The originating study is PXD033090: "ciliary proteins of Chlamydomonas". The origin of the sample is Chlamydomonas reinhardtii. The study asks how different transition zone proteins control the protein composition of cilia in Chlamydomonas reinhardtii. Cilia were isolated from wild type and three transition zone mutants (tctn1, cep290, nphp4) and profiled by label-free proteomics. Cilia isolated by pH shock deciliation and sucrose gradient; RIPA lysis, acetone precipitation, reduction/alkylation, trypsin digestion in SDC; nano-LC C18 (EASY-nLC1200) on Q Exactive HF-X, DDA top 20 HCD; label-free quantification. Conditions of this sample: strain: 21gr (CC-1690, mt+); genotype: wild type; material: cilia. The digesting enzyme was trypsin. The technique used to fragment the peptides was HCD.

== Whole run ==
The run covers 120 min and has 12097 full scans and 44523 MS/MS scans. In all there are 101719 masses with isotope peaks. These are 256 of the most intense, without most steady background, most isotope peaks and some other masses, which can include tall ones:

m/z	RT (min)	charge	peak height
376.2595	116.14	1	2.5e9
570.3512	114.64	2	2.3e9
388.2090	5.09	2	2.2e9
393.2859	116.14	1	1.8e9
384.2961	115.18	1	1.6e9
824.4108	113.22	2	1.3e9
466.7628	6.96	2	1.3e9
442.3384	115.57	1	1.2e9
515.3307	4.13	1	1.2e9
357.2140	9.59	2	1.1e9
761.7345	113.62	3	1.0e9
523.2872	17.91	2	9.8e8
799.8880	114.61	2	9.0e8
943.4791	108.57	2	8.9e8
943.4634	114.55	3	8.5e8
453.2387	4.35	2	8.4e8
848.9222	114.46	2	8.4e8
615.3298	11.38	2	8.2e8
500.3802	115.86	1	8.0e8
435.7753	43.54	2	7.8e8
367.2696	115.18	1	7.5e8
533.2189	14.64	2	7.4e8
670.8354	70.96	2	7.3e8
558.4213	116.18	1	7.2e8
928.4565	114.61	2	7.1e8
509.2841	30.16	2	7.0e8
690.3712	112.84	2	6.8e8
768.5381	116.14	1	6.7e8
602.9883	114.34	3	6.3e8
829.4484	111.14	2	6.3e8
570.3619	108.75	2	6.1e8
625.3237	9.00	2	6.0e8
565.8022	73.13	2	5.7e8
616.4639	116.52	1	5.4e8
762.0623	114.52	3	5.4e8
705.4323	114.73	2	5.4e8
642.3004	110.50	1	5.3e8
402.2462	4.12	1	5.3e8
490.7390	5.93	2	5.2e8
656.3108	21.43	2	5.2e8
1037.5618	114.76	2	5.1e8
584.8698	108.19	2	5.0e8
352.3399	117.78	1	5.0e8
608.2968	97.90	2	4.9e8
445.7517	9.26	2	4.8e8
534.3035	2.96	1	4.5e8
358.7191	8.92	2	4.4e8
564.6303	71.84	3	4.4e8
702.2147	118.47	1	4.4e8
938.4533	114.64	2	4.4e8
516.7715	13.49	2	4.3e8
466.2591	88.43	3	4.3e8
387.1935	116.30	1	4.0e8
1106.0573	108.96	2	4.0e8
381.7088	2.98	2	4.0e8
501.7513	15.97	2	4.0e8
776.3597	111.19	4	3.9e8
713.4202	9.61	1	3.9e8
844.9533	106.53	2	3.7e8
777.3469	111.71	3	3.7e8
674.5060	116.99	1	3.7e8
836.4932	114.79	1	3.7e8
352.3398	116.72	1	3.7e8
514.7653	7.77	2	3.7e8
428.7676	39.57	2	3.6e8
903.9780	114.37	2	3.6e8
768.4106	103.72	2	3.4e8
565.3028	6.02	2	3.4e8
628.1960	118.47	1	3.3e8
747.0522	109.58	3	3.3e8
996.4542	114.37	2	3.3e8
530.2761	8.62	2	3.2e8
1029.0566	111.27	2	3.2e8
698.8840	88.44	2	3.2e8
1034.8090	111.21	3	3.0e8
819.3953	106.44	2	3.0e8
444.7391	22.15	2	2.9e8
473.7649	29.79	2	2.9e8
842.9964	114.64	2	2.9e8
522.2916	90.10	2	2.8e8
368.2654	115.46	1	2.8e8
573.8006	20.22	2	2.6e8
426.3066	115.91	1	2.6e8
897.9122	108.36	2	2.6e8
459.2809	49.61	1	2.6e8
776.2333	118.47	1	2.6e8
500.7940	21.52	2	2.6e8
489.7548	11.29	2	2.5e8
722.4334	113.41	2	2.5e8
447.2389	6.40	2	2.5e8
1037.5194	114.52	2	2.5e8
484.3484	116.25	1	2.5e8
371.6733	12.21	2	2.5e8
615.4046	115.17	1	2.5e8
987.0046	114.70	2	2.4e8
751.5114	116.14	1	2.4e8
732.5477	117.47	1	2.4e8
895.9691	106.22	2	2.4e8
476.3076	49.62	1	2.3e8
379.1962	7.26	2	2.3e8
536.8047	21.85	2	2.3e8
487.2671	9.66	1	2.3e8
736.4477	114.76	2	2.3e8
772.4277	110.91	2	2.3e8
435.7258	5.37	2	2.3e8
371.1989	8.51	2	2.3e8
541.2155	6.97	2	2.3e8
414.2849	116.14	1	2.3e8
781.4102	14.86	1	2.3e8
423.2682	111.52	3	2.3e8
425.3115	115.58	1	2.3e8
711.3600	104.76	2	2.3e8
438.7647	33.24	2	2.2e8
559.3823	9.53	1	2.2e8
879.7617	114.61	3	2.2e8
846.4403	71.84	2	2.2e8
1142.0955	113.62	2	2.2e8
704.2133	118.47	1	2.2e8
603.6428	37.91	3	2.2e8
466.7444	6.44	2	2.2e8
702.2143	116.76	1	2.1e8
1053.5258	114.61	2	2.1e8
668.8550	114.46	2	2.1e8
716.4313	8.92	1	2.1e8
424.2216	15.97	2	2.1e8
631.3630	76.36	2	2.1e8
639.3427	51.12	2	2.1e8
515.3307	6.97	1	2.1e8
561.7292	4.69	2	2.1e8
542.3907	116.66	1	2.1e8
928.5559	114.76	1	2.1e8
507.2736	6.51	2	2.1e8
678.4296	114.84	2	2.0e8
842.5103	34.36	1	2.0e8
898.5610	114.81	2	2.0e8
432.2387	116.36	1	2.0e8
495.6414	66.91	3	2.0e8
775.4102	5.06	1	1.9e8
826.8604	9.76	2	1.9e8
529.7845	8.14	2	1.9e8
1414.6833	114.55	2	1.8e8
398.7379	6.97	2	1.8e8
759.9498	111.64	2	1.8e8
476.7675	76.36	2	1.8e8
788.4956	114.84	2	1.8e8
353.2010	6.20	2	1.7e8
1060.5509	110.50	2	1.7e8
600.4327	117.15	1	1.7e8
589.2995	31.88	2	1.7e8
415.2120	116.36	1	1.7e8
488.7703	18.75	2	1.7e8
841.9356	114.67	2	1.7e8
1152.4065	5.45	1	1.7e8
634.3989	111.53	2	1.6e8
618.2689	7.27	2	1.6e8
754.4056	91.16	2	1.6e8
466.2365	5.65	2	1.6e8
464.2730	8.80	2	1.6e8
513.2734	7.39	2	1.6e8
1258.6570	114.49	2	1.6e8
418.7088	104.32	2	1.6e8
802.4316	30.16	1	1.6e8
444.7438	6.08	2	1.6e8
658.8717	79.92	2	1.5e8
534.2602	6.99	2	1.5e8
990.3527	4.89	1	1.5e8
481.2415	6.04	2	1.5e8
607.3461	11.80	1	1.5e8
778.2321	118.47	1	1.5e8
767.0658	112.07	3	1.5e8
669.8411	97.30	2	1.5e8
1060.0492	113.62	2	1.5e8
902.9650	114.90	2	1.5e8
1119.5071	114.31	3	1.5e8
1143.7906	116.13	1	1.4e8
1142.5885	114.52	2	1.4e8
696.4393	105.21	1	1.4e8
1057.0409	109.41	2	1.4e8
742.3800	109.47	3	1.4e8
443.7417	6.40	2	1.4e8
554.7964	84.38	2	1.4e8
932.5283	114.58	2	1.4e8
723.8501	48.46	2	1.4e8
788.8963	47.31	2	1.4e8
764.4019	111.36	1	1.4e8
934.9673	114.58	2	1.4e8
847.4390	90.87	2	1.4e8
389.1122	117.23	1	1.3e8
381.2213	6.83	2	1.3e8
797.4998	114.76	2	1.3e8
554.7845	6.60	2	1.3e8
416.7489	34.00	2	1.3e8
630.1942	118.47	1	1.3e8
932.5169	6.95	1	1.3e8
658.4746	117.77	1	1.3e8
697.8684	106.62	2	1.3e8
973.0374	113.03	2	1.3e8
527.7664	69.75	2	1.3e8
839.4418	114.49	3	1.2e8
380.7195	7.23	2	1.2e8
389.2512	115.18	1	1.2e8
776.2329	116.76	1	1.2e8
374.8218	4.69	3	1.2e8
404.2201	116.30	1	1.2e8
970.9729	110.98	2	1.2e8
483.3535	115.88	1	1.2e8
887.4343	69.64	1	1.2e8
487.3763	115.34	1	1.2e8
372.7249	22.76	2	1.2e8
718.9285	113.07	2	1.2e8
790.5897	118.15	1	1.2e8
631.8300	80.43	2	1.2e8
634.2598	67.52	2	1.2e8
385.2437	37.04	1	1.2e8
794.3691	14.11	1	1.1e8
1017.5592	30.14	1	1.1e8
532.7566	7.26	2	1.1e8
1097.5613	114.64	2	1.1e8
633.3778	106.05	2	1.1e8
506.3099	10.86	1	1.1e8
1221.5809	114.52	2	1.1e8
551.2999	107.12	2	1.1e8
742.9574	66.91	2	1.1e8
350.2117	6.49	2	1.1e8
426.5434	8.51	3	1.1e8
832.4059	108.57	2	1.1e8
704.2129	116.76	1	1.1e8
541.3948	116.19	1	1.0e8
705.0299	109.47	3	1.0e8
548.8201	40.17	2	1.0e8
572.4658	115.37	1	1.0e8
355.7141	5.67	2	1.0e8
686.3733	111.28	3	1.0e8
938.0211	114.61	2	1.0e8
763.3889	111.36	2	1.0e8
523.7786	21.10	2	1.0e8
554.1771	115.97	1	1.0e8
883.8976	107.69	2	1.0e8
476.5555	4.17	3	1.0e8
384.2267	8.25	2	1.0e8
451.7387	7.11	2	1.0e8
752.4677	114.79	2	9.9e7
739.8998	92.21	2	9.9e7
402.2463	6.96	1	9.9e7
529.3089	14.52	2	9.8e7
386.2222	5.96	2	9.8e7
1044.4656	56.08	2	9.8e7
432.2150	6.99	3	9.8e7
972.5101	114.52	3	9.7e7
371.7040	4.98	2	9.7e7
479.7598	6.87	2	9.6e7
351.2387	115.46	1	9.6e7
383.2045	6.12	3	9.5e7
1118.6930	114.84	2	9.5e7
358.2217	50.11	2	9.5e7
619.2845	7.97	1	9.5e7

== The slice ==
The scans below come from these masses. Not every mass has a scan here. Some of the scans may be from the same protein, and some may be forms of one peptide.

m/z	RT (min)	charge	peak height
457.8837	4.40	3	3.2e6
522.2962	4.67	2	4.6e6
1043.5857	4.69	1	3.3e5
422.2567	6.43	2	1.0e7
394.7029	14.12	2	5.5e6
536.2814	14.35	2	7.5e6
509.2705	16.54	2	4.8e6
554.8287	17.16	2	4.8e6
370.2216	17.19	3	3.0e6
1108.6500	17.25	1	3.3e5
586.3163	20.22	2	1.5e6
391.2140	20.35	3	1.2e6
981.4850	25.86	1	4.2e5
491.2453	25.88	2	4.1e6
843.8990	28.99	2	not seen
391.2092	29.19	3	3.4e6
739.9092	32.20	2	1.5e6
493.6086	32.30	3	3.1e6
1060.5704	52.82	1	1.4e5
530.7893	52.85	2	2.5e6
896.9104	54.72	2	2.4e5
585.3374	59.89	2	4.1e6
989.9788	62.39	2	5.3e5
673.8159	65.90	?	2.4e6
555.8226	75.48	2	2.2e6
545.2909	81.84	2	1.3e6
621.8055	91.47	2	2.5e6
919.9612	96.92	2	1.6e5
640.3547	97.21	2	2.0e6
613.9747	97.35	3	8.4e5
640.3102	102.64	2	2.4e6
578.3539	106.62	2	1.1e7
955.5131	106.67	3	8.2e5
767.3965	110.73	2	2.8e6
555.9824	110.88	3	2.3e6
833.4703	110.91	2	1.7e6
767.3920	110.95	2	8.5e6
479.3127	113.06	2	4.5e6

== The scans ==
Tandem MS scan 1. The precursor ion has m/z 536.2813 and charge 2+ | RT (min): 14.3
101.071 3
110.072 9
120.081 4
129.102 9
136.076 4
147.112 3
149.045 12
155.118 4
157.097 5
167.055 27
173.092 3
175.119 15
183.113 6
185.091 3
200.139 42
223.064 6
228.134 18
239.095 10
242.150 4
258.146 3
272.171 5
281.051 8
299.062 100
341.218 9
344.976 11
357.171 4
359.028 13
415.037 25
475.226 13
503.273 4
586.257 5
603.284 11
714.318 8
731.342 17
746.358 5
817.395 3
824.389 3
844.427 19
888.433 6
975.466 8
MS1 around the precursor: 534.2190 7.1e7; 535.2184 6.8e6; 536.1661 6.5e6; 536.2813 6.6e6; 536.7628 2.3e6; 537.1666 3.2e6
Candidate peptides:
1) NLLQQGGADR: high, 99%
Interpreted peaks: a2 at 200.139 | y8 at 844.427 | b2 at 228.134 | y7 at 731.342 | y1 at 175.119 | y5 at 475.226 | y6 at 603.284 | b3 at 341.218 | y7-NH3 at 714.318 | y6-NH3 at 586.257 | y7-H2O^2+ at 357.171 | Imm-Q at 101.071

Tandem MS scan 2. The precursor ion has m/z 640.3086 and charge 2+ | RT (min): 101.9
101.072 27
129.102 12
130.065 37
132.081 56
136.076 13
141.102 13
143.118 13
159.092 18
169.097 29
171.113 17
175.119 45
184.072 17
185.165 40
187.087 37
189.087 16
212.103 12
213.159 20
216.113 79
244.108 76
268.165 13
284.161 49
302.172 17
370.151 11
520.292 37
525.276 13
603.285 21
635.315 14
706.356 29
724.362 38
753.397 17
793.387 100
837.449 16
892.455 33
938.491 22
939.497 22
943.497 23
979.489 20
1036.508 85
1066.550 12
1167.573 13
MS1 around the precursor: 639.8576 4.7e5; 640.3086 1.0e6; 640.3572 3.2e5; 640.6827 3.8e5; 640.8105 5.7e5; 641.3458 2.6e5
Candidate peptides:
1) GWGSVSADMLTR: high, 99%
Interpreted peaks: y7 at 793.387 | y10 at 1036.508 | a2 at 216.113 | b2 at 244.108 | y1 at 175.119 | y4 at 520.292 | y8 at 892.455 | y6 at 706.356 | y11-NH3^2+ at 603.285 | y9 at 979.489 | Imm-W at 159.092 | y5 at 635.315 | b4-H2O at 370.151
Probable second peptide in the scan: VLQTISSFVER, 2+, precursor 639.86. Ions: b2 at 213.159 | y6 at 724.362 | y7 at 837.449 | y8 at 938.491 | y9 at 1066.550

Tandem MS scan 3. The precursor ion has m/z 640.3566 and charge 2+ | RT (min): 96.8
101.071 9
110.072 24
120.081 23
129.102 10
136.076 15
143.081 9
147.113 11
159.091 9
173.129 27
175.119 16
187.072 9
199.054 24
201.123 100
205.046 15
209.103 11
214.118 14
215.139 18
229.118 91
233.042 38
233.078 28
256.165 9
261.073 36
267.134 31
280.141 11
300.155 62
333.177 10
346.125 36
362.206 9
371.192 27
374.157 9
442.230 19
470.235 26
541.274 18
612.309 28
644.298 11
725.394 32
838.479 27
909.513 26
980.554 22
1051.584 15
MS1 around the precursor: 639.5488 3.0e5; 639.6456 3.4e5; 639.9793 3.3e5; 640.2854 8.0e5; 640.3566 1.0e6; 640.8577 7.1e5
Candidate peptides:
1) DLAAALLAAHADK: high, 99%
Interpreted peaks: a2 at 201.123 | b2 at 229.118 | b3 at 300.155 | y7 at 725.394 | y6 at 612.309 | y8 at 838.479 | b4 at 371.192 | y9 at 909.513 | y4 at 470.235 | Imm-H at 110.072 | y10 at 980.554 | b5 at 442.230 | y5 at 541.274 | y11 at 1051.584 | int AAA at 214.118 | int AAH at 280.141 | y1 at 147.113 | int AH at 209.103 | y1-H2O at 129.102 | y3 at 333.177 | int AD at 187.072 | int LAA at 256.165 | int AA at 143.081

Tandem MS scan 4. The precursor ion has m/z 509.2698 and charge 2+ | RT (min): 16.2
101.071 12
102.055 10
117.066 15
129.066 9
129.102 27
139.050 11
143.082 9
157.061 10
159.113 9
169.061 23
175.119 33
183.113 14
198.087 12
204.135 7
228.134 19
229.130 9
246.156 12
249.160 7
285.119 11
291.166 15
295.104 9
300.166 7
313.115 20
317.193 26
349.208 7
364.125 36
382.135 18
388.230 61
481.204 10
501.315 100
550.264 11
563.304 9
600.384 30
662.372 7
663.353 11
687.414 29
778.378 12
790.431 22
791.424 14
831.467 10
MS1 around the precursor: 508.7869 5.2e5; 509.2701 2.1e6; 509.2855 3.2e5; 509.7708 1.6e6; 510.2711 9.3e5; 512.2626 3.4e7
Candidate peptides:
1) EGGSSVLAAAR: high, 99%
Interpreted peaks: y5 at 501.315 | y4 at 388.230 | y1 at 175.119 | y6 at 600.384 | y7 at 687.414 | y3 at 317.193 | b2-H2O at 169.061 | b4-H2O at 313.115 | y2 at 246.156 | y9 at 831.467 | a1 at 102.055 | y2-NH3 at 229.130 | int AA at 143.082 | y3-NH3 at 300.166

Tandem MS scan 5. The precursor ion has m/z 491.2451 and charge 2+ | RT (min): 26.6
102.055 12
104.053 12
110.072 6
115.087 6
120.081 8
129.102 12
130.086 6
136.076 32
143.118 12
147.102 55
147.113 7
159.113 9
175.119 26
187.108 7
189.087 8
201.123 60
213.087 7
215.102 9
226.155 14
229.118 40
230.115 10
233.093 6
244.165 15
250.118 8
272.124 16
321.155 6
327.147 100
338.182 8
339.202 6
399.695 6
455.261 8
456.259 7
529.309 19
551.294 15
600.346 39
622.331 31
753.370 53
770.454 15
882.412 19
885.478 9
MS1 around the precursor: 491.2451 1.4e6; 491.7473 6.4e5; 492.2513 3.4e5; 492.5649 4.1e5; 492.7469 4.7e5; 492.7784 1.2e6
Candidate peptides:
1) VEMANVYR: high, 99%
Interpreted peaks: a2 at 201.123 | y6 at 753.370 | b2 at 229.118 | Imm-Y at 136.076 | y5 at 622.331 | y1 at 175.119 | y7 at 882.412 | y4 at 551.294 | Imm-M at 104.053 | Imm-E at 102.055 | y2 at 338.182 | y2-NH3 at 321.155

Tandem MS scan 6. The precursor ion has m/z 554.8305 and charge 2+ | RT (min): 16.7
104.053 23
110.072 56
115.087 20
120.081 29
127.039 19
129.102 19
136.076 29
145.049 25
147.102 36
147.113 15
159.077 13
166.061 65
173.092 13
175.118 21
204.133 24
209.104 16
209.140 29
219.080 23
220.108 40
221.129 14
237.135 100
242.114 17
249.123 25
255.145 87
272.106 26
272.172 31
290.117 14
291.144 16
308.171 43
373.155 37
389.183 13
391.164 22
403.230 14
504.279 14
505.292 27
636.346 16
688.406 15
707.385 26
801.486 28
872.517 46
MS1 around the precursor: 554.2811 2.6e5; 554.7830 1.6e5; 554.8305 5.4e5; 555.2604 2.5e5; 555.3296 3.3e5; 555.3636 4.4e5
Candidate peptides:
1) VHALALTAQGK: high, 99%
Interpreted peaks: b2 at 237.135 | Imm-H at 110.072 | y9 at 872.517 | b3 at 308.171 | a2 at 209.140 | y8 at 801.486 | y10^2+ at 505.292 | y2 at 204.133 | y1-H2O at 129.102 | y7 at 688.406 | y1 at 147.113 | y5 at 504.279 | y4 at 403.230

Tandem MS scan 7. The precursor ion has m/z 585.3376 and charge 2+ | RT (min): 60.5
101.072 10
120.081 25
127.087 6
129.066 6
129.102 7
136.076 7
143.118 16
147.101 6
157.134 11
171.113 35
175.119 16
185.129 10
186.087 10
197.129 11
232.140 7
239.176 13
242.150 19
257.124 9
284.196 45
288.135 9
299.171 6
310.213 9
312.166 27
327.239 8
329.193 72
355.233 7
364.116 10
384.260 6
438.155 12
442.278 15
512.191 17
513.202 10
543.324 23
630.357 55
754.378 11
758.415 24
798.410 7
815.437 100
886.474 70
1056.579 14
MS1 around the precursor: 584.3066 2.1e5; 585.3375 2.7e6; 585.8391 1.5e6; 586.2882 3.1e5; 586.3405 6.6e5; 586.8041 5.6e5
Candidate peptides:
1) LGLAGQSTLPGR: high, 99%
Interpreted peaks: y8 at 815.437 | y3 at 329.193 | y9 at 886.474 | y6 at 630.357 | b3 at 284.196 | b2 at 171.113 | y3-NH3 at 312.166 | y7 at 758.415 | y5 at 543.324 | int GLA at 242.150 | a2 at 143.118 | y1 at 175.119 | y4 at 442.278 | y11 at 1056.579 | int LA-CO at 157.134 | int LA at 185.129 | Imm-Q at 101.072 | int GQ at 186.087 | int AGQ at 257.124 | a4 at 327.239 | y8-NH3 at 798.410 | b4 at 355.233 | y2 at 232.140 | int AG at 129.066 | int GLAG at 299.171

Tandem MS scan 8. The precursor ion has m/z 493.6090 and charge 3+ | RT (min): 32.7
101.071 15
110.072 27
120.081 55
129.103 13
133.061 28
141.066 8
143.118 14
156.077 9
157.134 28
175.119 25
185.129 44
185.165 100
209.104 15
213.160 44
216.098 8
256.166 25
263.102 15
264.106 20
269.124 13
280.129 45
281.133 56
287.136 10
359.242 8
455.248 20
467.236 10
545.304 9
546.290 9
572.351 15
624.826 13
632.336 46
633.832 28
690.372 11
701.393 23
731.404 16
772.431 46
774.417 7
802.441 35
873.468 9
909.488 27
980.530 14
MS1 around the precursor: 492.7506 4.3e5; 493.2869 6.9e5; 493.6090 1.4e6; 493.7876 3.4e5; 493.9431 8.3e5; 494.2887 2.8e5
Candidate peptides:
1) VLGTQAHAEAAAIAR: high, 99%
Interpreted peaks: a2 at 185.165 | y8 at 772.431 | b2 at 213.160 | int AI at 185.129 | int AI-CO at 157.134 | y13^2+ at 633.832 | y9 at 909.488 | Imm-H at 110.072 | int AAI at 256.166 | y1 at 175.119 | y7 at 701.393 | y9^2+ at 455.248 | Imm-Q at 101.071 | y6 at 572.351 | int AH at 209.104 | y10 at 980.530 | int GTQ-H2O at 269.124 | y13-H2O^2+ at 624.826 | y14^2+ at 690.372 | int GTQ at 287.136 | y3 at 359.242

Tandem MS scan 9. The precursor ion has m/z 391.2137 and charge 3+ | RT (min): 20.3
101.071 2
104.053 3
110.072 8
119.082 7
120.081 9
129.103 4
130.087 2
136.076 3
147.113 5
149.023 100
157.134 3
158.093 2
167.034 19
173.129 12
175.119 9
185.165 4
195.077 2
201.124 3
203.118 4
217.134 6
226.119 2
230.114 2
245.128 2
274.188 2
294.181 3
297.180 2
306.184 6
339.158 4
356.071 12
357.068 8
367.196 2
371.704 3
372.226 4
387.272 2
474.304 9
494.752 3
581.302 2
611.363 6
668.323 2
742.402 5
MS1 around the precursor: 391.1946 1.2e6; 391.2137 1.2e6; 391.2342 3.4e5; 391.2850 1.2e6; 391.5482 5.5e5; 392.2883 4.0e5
Candidate peptides:
1) TQTVMHSLVR: high, 99%
Interpreted peaks: y4 at 474.304 | y1 at 175.119 | Imm-H at 110.072 | y5 at 611.363 | y5^2+ at 306.184 | y6 at 742.402 | y6^2+ at 371.704 | Imm-M at 104.053 | y1-NH3 at 158.093 | Imm-Q at 101.071 | b2 at 230.114 | y5-H2O^2+ at 297.180 | y2 at 274.188 | y3 at 387.272

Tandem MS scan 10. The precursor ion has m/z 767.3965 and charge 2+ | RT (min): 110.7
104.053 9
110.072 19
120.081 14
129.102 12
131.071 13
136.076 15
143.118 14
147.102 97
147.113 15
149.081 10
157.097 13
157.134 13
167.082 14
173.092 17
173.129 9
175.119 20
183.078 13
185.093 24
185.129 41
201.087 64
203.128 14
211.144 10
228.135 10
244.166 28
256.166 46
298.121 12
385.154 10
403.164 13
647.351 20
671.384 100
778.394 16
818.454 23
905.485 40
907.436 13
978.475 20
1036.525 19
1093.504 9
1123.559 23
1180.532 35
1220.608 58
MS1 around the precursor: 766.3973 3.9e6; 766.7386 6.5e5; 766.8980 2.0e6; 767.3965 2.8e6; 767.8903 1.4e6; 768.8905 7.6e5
Candidate peptides:
1) EALPSMSFPVSAAAR: fairly high, 90%
Interpreted peaks: y7 at 671.384 | b2 at 201.087 | y12 at 1220.608 | y9 at 905.485 | int PS at 185.093 | y11 at 1123.559 | y8 at 818.454 | y1 at 175.119 | y10 at 1036.525 | a2 at 173.092 | int PS-H2O at 167.082 | Imm-F at 120.081 | int PS-CO at 157.097 | int PSMS at 403.164 | b2-H2O at 183.078 | int LP at 211.144 | Imm-M at 104.053
Probable second peptide in the scan: LAAVSDAEMPEVFR, 2+, precursor 767.88. Ions: b2 at 185.129 | b3 at 256.166 | y5 at 647.351 | y6 at 778.394 | y7 at 907.436 | y8 at 978.475 | y9 at 1093.504 | y10 at 1180.532

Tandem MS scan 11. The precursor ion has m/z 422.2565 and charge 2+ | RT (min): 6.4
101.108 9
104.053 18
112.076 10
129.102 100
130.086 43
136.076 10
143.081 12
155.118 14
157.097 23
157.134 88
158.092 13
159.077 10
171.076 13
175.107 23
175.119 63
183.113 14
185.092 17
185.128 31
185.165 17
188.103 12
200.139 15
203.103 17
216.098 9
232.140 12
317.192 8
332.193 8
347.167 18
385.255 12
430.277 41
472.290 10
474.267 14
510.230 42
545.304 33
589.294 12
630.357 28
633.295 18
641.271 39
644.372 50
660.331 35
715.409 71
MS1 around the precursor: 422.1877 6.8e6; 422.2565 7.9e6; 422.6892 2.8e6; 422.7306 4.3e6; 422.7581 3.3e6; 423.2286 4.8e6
Candidate peptides:
1) KAVDIAAR: high, 99%
Interpreted peaks: y7 at 715.409 | y1 at 175.119 | y6 at 644.372 | y4 at 430.277 | y5 at 545.304 | b2 at 200.139 | b2-NH3 at 183.113 | y1-NH3 at 158.092 | a1 at 101.108 | y3 at 317.192

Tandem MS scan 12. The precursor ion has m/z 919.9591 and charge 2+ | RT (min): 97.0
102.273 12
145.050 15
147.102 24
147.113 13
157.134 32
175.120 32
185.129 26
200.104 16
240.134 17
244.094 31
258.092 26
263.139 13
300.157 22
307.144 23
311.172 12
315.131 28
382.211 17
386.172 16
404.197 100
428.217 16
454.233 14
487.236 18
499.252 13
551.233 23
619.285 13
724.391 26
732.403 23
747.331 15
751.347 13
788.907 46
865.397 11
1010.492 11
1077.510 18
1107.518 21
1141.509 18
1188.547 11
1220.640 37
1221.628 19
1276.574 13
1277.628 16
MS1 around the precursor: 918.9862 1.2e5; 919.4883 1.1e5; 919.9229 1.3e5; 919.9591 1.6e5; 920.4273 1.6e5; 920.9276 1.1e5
Candidate peptides:
1) FDEARPLYDAATAAATR: fairly high, 90%
Interpreted peaks: y15^2+ at 788.907 | y12 at 1220.640 | y1 at 175.120 | y14^2+ at 724.391 | y8 at 732.403 | b9 at 1107.518 | b5 at 619.285 | y10 at 1010.492

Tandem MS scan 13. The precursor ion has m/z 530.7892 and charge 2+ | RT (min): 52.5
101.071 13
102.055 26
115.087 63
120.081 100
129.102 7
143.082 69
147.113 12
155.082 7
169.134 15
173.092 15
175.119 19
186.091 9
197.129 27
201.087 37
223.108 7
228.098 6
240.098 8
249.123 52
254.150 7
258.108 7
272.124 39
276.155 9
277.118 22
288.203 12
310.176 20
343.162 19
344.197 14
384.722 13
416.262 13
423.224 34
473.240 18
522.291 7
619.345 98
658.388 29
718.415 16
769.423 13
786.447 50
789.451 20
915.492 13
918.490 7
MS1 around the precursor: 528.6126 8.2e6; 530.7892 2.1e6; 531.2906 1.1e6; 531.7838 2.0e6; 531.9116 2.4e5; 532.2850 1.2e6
Candidate peptides:
1) AAEAVPVFEK: high, 99%
Interpreted peaks: Imm-F at 120.081 | y5 at 619.345 | b2 at 143.082 | a2 at 115.087 | b3 at 272.124 | int AE at 201.087 | y3 at 423.224 | int VP at 197.129 | Imm-E at 102.055 | y5^2+ at 310.176 | y7 at 789.451 | b4 at 343.162 | int PVFE at 473.240 | y6 at 718.415 | int VP-CO at 169.134 | int AE-CO at 173.092 | int PVF at 344.197 | y1 at 147.113 | y2 at 276.155 | y1-H2O at 129.102 | y8 at 918.490 | y4 at 522.291
Probable second peptide in the scan: FEQELQLR, 2+, precursor 531.78. Ions: y1 at 175.119 | b2 at 277.118 | y2 at 288.203 | y3 at 416.262 | y5 at 658.388 | y6 at 786.447 | y7 at 915.492

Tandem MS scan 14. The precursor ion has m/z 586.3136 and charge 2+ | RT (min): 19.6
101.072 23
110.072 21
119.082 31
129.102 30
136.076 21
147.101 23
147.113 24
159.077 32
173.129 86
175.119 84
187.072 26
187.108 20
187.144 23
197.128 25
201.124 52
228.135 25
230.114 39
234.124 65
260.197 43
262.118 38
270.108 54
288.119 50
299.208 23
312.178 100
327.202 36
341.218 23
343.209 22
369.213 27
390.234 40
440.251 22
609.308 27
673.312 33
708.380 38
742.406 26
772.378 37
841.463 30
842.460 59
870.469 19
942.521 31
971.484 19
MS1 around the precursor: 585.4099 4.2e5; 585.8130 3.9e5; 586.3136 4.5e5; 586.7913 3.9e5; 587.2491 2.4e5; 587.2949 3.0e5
The same neutral mass as scan 9, at another charge. Recurring here: scan 9's b2, y1 and y6.
Candidate peptides:
1) TQTVMHSLVR: fairly high, 90%
Interpreted peaks: y1 at 175.119 | b2 at 230.114 | y8 at 942.521 | y7 at 841.463 | y6 at 742.406 | Imm-Q at 101.072 | Imm-H at 110.072

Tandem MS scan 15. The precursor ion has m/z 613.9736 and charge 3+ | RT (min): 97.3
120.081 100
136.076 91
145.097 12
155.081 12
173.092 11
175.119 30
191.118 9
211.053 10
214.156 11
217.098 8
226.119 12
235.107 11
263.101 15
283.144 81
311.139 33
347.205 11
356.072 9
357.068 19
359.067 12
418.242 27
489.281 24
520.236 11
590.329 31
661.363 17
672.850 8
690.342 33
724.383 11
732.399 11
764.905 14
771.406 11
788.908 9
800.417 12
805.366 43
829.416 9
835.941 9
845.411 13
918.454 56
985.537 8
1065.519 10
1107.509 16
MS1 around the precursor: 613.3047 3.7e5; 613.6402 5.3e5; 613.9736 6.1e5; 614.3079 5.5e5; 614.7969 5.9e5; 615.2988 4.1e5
Candidate peptides:
1) FDEARPLYDAATAAATR selected as M+1: high, 99%
Interpreted peaks: Imm-F at 120.081 | Imm-Y at 136.076 | y6 at 590.329 | y1 at 175.119 | y4 at 418.242 | y5 at 489.281 | y7 at 661.363 | b9 at 1107.509 | b2 at 263.101 | int AT-CO at 145.097 | int AT-H2O at 155.081 | a2 at 235.107 | y3 at 347.205 | y14^2+ at 724.383 | int AT at 173.092 | y8 at 732.399 | y15^2+ at 788.908 | b7 at 829.416

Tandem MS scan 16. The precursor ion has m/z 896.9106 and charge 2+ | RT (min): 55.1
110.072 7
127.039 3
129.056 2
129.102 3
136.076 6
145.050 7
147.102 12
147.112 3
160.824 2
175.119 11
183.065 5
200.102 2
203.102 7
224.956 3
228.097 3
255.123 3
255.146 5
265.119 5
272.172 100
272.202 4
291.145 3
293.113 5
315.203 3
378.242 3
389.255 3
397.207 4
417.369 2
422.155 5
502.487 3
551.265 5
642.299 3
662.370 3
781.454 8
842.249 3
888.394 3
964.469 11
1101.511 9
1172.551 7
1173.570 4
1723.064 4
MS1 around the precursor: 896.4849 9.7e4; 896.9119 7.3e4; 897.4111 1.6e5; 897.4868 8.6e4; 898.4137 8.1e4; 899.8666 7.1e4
Candidate peptides:
1) YEEAQAHGNMC[+57.0215]ITLR: high, 99%
Interpreted peaks: y1 at 175.119 | y8 at 964.469 | y9 at 1101.511 | y10 at 1172.551 | Imm-H at 110.072 | Imm-Y at 136.076 | b2 at 293.113 | b3 at 422.155 | a2 at 265.119 | y9^2+ at 551.265 | precursor-NH3^2+ at 888.394 | y3 at 389.255 | y5 at 662.370 | y11-NH3^2+ at 642.299

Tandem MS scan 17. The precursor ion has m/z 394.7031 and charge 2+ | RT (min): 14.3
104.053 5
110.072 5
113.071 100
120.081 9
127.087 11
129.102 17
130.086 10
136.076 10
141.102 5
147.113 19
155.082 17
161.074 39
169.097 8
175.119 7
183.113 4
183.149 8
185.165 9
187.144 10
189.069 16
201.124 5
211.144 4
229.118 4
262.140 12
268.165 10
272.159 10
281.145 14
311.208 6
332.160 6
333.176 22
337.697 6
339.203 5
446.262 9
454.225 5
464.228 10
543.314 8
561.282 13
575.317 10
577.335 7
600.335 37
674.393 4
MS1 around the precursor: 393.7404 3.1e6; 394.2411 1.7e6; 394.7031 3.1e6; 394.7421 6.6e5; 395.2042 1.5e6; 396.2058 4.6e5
Candidate peptides:
1) GMGPLADK: high, 99%
Interpreted peaks: a2 at 161.074 | y6 at 600.335 | y3 at 333.176 | y1 at 147.113 | y1-H2O at 129.102 | b2 at 189.069 | y2 at 262.140 | y5^2+ at 272.159 | int GPL at 268.165 | y1-NH3 at 130.086 | y4 at 446.262 | y5 at 543.314 | Imm-M at 104.053 | int GPLA at 339.203

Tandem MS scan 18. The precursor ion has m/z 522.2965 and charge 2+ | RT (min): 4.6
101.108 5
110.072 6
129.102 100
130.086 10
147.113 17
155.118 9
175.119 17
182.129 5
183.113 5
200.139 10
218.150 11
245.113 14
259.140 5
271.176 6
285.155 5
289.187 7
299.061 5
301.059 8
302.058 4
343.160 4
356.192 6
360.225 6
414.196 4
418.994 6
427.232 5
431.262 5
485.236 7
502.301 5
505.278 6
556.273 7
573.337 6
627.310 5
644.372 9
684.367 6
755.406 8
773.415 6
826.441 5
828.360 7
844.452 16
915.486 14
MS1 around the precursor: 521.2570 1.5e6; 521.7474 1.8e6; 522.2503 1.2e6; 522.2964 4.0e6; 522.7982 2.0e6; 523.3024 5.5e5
Candidate peptides:
1) KAAEAAAAAAAK: high, 99%
Interpreted peaks: y1-H2O at 129.102 | y1 at 147.113 | y10 at 844.452 | y11 at 915.486 | y2 at 218.150 | y1-NH3 at 130.086 | b2 at 200.139 | y8 at 644.372 | b9 at 755.406 | y3 at 289.187 | y4 at 360.225 | b3 at 271.176 | y9 at 773.415 | b8 at 684.367 | y7 at 573.337 | b10 at 826.441 | a1 at 101.108 | b2-H2O at 182.129 | int AAAA at 285.155 | b2-NH3 at 183.113 | y5 at 431.262 | y6 at 502.301 | int AAEA at 343.160

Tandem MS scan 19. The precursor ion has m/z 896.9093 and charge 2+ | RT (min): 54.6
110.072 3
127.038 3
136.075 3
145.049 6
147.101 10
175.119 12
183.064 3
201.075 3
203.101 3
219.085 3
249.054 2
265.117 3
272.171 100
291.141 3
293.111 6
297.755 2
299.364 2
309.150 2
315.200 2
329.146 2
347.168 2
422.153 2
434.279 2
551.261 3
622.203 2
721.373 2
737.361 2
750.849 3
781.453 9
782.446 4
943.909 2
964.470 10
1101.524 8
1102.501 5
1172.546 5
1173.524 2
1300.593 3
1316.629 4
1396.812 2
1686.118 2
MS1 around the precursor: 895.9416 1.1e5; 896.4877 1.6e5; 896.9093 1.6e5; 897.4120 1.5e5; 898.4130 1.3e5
Same precursor as scan 16. The peaks in common include scan 16's b2, b3, y1, y8, y9, y9^2+ and y10.
Candidate peptides:
1) YEEAQAHGNMC[+57.0215]ITLR: fairly high, 90%
Interpreted peaks: y1 at 175.119 | y8 at 964.470 | y9 at 1101.524 | b2 at 293.111 | y10 at 1172.546 | y11 at 1300.593 | y9^2+ at 551.261 | Imm-Y at 136.075 | Imm-H at 110.072 | y13^2+ at 750.849 | a2 at 265.117 | b3 at 422.153

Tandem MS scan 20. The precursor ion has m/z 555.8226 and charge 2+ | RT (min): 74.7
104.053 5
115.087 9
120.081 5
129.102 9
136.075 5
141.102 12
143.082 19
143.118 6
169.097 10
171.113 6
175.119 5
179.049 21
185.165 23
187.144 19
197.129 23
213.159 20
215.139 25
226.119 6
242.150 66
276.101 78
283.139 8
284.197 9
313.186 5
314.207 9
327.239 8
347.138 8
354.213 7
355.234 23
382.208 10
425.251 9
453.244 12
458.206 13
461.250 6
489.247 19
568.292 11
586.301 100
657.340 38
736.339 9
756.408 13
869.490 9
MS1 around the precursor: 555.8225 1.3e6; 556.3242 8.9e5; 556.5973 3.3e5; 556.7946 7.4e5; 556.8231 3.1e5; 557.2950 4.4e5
Candidate peptides:
1) AAVLVAPPGMGK: high, 99%
Interpreted peaks: y6 at 586.301 | b3 at 242.150 | y7 at 657.340 | b4 at 355.234 | int VL-CO at 185.165 | int VL at 213.159 | b2 at 143.082 | y5 at 489.247 | y8 at 756.408 | int AP-CO at 141.102 | int AP at 169.097 | y9 at 869.490 | int AVL at 284.197 | a2 at 115.087 | y1-H2O at 129.102 | a4 at 327.239 | int AV at 171.113 | int AV-CO at 143.118 | Imm-M at 104.053

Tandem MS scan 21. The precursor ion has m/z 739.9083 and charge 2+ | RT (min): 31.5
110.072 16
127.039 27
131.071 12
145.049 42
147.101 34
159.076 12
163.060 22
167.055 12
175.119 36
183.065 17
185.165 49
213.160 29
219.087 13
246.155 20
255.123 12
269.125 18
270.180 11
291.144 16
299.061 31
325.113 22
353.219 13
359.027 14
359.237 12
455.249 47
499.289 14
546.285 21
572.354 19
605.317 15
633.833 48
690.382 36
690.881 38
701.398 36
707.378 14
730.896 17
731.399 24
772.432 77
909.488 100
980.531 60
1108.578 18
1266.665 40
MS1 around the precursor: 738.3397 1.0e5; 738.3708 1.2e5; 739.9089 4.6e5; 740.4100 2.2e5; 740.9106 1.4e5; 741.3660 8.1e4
Same neutral mass as scan 8, at another charge. Shared peaks include that scan's y6, y7, y8, y9, y9^2+, y10, y13^2+ and y14^2+.
Candidate peptides:
1) VLGTQAHAEAAAIAR: high, 99%
Interpreted peaks: y9 at 909.488 | y8 at 772.432 | y10 at 980.531 | a2 at 185.165 | y13^2+ at 633.833 | y9^2+ at 455.249 | y13 at 1266.665 | y14^2+ isotope at 690.881 | y7 at 701.398 | y1 at 175.119 | y14^2+ at 690.382 | b2 at 213.160 | precursor-NH3^2+ at 731.399 | y11-NH3^2+ at 546.285 | y2 at 246.155 | y6 at 572.354 | y11 at 1108.578 | precursor-H2O^2+ at 730.896 | Imm-H at 110.072 | y12^2+ at 605.317 | b7 at 707.378 | b5 at 499.289 | b4-H2O at 353.219 | int GT at 159.076 | y3 at 359.237 | b3 at 270.180

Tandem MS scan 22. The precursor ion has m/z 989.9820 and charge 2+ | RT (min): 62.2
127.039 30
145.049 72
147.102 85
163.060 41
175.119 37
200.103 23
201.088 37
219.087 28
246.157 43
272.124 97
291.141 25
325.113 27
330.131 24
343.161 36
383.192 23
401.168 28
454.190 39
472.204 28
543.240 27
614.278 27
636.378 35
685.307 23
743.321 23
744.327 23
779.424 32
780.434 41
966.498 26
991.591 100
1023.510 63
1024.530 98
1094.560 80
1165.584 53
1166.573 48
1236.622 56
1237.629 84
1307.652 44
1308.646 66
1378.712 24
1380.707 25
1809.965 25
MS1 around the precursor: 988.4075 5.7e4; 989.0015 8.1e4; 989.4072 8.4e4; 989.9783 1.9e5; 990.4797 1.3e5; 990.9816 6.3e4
Candidate peptides:
1) EAAEAEAAAAAGGESGPPPVAR: high, 99%
Interpreted peaks: b3 at 272.124 | y14 isotope at 1237.629 | y12 at 1094.560 | y15 isotope at 1308.646 | y11 at 1023.510 | y14 at 1236.622 | y13 at 1165.584 | y15 at 1307.652 | y2 at 246.157 | y8 at 780.434 | b5-H2O at 454.190 | b2 at 201.088 | y1 at 175.119 | int AAEA at 343.161 | y6 at 636.378 | b5 at 472.204 | b4 at 401.168 | y10 at 966.498 | y16 at 1378.712 | int EAE at 330.131 | b8 at 743.321 | int AAG at 200.103

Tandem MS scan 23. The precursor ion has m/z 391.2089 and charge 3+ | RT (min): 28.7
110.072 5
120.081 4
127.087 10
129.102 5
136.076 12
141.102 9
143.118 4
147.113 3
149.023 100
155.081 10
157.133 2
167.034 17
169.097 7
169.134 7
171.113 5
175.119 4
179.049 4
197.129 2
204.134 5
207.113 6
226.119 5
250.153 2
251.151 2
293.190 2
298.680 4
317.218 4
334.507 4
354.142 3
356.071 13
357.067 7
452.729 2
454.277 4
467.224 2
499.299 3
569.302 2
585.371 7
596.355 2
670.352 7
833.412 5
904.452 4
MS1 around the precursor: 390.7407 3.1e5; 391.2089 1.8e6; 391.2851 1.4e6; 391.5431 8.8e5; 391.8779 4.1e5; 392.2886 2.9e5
Candidate peptides:
1) LGPAYTDHLGK: high, 99%
Interpreted peaks: Imm-Y at 136.076 | y6 at 670.352 | y2 at 204.134 | Imm-H at 110.072 | y7 at 833.412 | int GPA at 226.119 | y1-H2O at 129.102 | b2 at 171.113 | y9^3+ at 334.507 | a2 at 143.118 | y8 at 904.452 | y4 at 454.277 | y3 at 317.218 | y1 at 147.113 | int TDH at 354.142 | b3-H2O at 250.153 | y5 at 569.302 | int TDHL at 467.224 | y8^2+ at 452.729

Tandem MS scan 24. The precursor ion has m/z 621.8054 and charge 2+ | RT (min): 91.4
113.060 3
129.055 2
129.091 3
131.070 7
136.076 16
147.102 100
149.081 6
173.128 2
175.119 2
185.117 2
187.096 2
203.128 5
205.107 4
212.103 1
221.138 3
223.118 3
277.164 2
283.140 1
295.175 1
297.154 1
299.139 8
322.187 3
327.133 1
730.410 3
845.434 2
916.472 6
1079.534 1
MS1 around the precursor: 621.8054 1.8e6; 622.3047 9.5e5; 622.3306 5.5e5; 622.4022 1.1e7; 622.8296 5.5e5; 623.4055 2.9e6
Candidate peptides:
1) YYADAEELLR: high, 99%
Interpreted peaks: Imm-Y at 136.076 | a2 at 299.139 | y8 at 916.472 | y6 at 730.410 | y7 at 845.434 | y1 at 175.119 | b2 at 327.133 | y9 at 1079.534

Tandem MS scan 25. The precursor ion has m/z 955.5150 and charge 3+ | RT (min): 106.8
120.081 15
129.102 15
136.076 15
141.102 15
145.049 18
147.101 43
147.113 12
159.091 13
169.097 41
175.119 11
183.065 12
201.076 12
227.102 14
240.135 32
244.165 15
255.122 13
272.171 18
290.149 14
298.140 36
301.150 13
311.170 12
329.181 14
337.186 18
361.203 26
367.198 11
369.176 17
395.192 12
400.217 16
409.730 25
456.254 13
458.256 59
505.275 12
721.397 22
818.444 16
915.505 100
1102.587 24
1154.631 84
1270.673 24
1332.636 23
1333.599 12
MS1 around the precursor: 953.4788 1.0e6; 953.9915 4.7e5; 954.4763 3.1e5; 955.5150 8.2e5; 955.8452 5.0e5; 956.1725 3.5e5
Candidate peptides:
1) ASAVAPTPAPAPAPAPEAAAPAAPPPPAPPSR selected as M+1: fairly high, 90%
Interpreted peaks: y9 at 915.505 | y12 at 1154.631 | y9^2+ at 458.256 | int AP at 169.097 | int APE at 298.140 | int APA at 240.135 | y7^2+ at 361.203 | y8^2+ at 409.730 | b15 at 1270.673 | b13 at 1102.587 | y7 at 721.397 | int PAPA at 337.186 | int APEA at 369.176 | y8 at 818.444 | b5 at 400.217 | int AP-CO at 141.102 | int PE at 227.102 | b4 at 329.181 | y4 at 456.254 | int PAPAPA at 505.275 | int PAPE at 395.192 | b4-H2O at 311.170 | y1 at 175.119 | int APTP at 367.198

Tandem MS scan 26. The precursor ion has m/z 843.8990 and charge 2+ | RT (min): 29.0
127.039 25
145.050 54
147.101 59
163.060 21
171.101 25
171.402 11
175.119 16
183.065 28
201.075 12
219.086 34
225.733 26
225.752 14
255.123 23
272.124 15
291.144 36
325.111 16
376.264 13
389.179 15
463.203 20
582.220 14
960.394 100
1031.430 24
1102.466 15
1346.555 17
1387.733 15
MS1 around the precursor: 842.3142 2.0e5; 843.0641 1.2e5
Candidate peptides:
1) VAAELTAAPGGGGGDQC[+57.0215]R: fairly high, 90%
Interpreted peaks: y10 at 960.394 | y11 at 1031.430 | y3 at 463.203 | y1 at 175.119 | int AAE at 272.124 | y12 at 1102.466

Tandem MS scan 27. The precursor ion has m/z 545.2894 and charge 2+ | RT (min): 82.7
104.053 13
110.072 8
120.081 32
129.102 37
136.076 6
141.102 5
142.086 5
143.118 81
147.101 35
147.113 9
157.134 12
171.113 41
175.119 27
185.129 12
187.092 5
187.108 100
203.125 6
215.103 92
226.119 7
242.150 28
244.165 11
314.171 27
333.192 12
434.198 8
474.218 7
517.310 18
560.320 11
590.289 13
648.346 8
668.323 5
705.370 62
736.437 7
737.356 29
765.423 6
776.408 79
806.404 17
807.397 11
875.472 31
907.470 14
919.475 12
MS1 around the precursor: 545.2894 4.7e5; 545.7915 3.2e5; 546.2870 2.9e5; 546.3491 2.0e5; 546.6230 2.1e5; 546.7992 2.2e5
Candidate peptides:
1) DVVAGMSALAR: high, 99%
Interpreted peaks: a2 at 187.108 | b2 at 215.103 | int VA-CO at 143.118 | y8 at 776.408 | y7 at 705.370 | int VA at 171.113 | y9 at 875.472 | b3 at 314.171 | y1 at 175.119 | y5 at 517.310 | Imm-M at 104.053 | int AL-CO at 157.134 | int AL at 185.129 | y6 at 648.346

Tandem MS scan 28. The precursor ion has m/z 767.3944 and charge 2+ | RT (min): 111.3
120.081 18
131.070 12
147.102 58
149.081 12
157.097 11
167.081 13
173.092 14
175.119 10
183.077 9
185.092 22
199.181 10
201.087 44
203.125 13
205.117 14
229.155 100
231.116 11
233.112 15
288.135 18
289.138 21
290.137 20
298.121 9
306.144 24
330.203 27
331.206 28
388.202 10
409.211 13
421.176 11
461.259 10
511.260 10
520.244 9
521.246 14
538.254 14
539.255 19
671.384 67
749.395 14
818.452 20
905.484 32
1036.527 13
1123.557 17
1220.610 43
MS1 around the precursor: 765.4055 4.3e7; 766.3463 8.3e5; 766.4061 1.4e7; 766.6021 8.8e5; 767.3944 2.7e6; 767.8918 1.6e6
Same precursor as scan 10. Recurring here: that scan's b2, y1, y7, y8, y9, y10, y11 and y12.
Candidate peptides:
1) EALPSMSFPVSAAAR: high, 99%
Interpreted peaks: y7 at 671.384 | b2 at 201.087 | y12 at 1220.610 | y9 at 905.484 | y8 at 818.452 | Imm-F at 120.081 | y11 at 1123.557 | a2 at 173.092 | y10 at 1036.527 | y1 at 175.119 | b2-H2O at 183.077

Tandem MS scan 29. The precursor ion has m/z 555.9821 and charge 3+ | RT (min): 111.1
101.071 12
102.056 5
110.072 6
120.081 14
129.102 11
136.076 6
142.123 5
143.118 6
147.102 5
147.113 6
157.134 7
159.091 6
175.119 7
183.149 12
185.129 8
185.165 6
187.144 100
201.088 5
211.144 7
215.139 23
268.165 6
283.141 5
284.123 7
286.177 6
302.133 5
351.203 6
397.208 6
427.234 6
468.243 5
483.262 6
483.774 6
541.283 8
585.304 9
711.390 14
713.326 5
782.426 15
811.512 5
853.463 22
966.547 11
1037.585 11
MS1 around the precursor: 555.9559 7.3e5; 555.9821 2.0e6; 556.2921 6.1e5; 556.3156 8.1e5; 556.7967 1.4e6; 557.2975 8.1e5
Candidate peptides:
1) TIEATLALAAGLHTAGR: high, 98%
Interpreted peaks: a2 at 187.144 | b2 at 215.139 | y9 at 853.463 | y8 at 782.426 | y7 at 711.390 | y10 at 966.547 | y11 at 1037.585 | y5 at 541.283 | int LA at 185.129 | int LA-CO at 157.134 | int EAT-H2O at 284.123 | y1 at 175.119 | y10^2+ at 483.774 | b4-H2O at 397.208 | int ATL at 286.177 | int ATL-H2O at 268.165 | y9^2+ at 427.234 | Imm-H at 110.072 | int EA at 201.088 | Imm-E at 102.056 | int EAT at 302.133

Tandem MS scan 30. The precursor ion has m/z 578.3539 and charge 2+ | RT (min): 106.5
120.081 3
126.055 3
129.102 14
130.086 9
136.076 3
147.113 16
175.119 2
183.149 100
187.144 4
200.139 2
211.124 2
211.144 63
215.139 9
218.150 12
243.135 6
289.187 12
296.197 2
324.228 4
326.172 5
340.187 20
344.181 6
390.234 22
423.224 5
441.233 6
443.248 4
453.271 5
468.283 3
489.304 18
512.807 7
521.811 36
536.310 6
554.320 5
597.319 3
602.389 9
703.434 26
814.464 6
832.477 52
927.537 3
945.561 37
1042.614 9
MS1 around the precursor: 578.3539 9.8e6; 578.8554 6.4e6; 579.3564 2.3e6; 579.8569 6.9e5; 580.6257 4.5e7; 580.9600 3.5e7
Candidate peptides:
1) LPLETIVTAAK: high, 99%
Interpreted peaks: a2 at 183.149 | b2 at 211.144 | y8 at 832.477 | y9 at 945.561 | y10^2+ at 521.811 | y7 at 703.434 | y4 at 390.234 | int PLE at 340.187 | y5 at 489.304 | y1 at 147.113 | y1-H2O at 129.102 | y3 at 289.187 | y2 at 218.150 | y6 at 602.389 | y10 at 1042.614 | y1-NH3 at 130.086 | int TI at 215.139 | y10-H2O^2+ at 512.807 | int LET at 344.181 | y8-H2O at 814.464 | int PLET at 441.233 | int LE at 243.135 | b5-H2O at 536.310 | int LET-H2O at 326.172 | b5 at 554.320 | b4 at 453.271 | b3 at 324.228 | int TI-CO at 187.144 | int ETIV at 443.248 | y2-H2O at 200.139

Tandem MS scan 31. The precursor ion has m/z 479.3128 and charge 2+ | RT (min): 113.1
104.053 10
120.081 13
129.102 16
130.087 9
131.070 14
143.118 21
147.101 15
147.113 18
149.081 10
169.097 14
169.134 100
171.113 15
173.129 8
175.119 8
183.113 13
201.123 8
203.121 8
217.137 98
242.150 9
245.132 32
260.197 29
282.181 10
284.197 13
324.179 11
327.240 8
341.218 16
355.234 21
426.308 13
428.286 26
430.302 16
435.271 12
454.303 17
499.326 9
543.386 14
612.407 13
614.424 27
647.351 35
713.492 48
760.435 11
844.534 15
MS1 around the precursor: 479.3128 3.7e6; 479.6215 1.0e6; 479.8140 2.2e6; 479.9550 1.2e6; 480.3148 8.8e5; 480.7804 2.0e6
Candidate peptides:
1) IMVALGLIK: high, 99%
Interpreted peaks: a2 at 217.137 | y7 at 713.492 | b2 at 245.132 | y2 at 260.197 | y6 at 614.424 | int ALGL at 355.234 | y1 at 147.113 | y1-H2O at 129.102 | y4 at 430.302 | int VALG at 341.218 | y8 at 844.534 | y5 at 543.386 | int VAL at 284.197 | Imm-M at 104.053 | int ALG at 242.150 | y1-NH3 at 130.087

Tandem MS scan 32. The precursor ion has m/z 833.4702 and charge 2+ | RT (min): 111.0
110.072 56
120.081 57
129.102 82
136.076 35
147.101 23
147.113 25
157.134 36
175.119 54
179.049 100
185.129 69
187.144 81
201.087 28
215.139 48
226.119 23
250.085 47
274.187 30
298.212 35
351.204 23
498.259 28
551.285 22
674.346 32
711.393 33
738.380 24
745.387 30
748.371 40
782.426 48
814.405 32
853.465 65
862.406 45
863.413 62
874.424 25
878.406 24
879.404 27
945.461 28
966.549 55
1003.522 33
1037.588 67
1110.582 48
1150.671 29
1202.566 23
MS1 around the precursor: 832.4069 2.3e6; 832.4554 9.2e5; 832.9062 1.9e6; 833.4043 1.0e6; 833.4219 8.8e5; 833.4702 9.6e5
The same neutral mass as scan 29, in a different charge state and at about the same time. Recurring here: that scan's b2, y1, y7, y8, y9, y10 and y11.
Candidate peptides:
1) TIEATLALAAGLHTAGR: high, 99%
Interpreted peaks: a2 at 187.144 | y11 at 1037.588 | y9 at 853.465 | Imm-H at 110.072 | y10 at 966.549 | y1 at 175.119 | b2 at 215.139 | y8 at 782.426 | int LAL at 298.212 | y7 at 711.393 | y12 at 1150.671 | b5-H2O at 498.259

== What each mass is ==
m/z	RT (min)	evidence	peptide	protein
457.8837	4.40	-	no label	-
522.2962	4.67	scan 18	KAAEAAAAAAAK	AAA+ ATPase domain-containing protein (A0A2K3CS49)
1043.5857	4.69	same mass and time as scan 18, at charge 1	KAAEAAAAAAAK	AAA+ ATPase domain-containing protein (A0A2K3CS49)
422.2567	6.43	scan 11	KAVDIAAR	AAA+ ATPase domain-containing protein (A0A2K3CS49)
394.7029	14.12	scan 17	GMGPLADK	AAA+ ATPase domain-containing protein (A0A2K3CS49)
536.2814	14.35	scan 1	NLLQQGGADR	AAA+ ATPase domain-containing protein (A0A2K3CS49)
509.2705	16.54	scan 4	EGGSSVLAAAR	AAA+ ATPase domain-containing protein (A0A2K3CS49)
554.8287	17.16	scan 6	VHALALTAQGK	AAA+ ATPase domain-containing protein (A0A2K3CS49)
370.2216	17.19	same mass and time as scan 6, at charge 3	VHALALTAQGK	AAA+ ATPase domain-containing protein (A0A2K3CS49)
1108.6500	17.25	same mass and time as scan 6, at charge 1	VHALALTAQGK	AAA+ ATPase domain-containing protein (A0A2K3CS49)
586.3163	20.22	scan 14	TQTVMHSLVR	AAA+ ATPase domain-containing protein (A0A2K3CS49)
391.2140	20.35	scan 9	TQTVMHSLVR	AAA+ ATPase domain-containing protein (A0A2K3CS49)
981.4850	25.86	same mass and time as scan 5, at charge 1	VEMANVYR	AAA+ ATPase domain-containing protein (A0A2K3CS49)
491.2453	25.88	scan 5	VEMANVYR	AAA+ ATPase domain-containing protein (A0A2K3CS49)
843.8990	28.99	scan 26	VAAELTAAPGGGGGDQC[+57.0215]R	AAA+ ATPase domain-containing protein (A0A2K3CS49)
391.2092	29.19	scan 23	LGPAYTDHLGK	AAA+ ATPase domain-containing protein (A0A2K3CS49)
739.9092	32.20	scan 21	VLGTQAHAEAAAIAR	AAA+ ATPase domain-containing protein (A0A2K3CS49)
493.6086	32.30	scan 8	VLGTQAHAEAAAIAR	AAA+ ATPase domain-containing protein (A0A2K3CS49)
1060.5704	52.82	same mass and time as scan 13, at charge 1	AAEAVPVFEK	AAA+ ATPase domain-containing protein (A0A2K3CS49)
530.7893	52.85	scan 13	AAEAVPVFEK	AAA+ ATPase domain-containing protein (A0A2K3CS49)
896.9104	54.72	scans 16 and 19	YEEAQAHGNMC[+57.0215]ITLR	AAA+ ATPase domain-containing protein (A0A2K3CS49)
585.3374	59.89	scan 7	LGLAGQSTLPGR	AAA+ ATPase domain-containing protein (A0A2K3CS49)
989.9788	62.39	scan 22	EAAEAEAAAAAGGESGPPPVAR	AAA+ ATPase domain-containing protein (A0A2K3CS49)
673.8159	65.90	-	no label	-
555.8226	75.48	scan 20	AAVLVAPPGMGK	AAA+ ATPase domain-containing protein (A0A2K3CS49)
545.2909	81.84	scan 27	DVVAGMSALAR	AAA+ ATPase domain-containing protein (A0A2K3CS49)
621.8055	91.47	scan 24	YYADAEELLR	AAA+ ATPase domain-containing protein (A0A2K3CS49)
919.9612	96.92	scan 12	FDEARPLYDAATAAATR	AAA+ ATPase domain-containing protein (A0A2K3CS49)
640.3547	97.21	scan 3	DLAAALLAAHADK	AAA+ ATPase domain-containing protein (A0A2K3CS49)
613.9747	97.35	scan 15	FDEARPLYDAATAAATR selected as M+1	AAA+ ATPase domain-containing protein (A0A2K3CS49)
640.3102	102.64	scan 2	GWGSVSADMLTR	AAA+ ATPase domain-containing protein (A0A2K3CS49)
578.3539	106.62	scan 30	LPLETIVTAAK	AAA+ ATPase domain-containing protein (A0A2K3CS49)
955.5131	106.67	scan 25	ASAVAPTPAPAPAPAPEAAAPAAPPPPAPPSR selected as M+1	AAA+ ATPase domain-containing protein (A0A2K3CS49)
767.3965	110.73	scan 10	EALPSMSFPVSAAAR	AAA+ ATPase domain-containing protein (A0A2K3CS49)
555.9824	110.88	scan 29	TIEATLALAAGLHTAGR	AAA+ ATPase domain-containing protein (A0A2K3CS49)
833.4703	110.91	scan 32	TIEATLALAAGLHTAGR	AAA+ ATPase domain-containing protein (A0A2K3CS49)
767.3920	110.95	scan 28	EALPSMSFPVSAAAR	AAA+ ATPase domain-containing protein (A0A2K3CS49)
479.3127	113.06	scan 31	IMVALGLIK	AAA+ ATPase domain-containing protein (A0A2K3CS49)

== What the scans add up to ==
- Scans 1, 2, 3, 4, 5, 6, 7, 8, 9, 10, 11, 12, 13, 14, 15, 16, 17, 18, 19, 20, 21, 22, 23, 24, 25, 26, 27, 28, 29, 30, 31 and 32: 26 peptides of AAA+ ATPase domain-containing protein (CHLRE_17g747247v5, A0A2K3CS49). These scans cover residues 60-91, 114-125, 151-172, 193-207, 294-304, 350-361, 371-381, 421-433, 481-488, 588-617, 656-664, 899-910, 912-921, 963-973, 1021-1031, 1072-1105, 1134-1143, 1204-1237, 1314-1323, 1333-1340, 1371-1380 and 1388-1402 of its 1846 residues.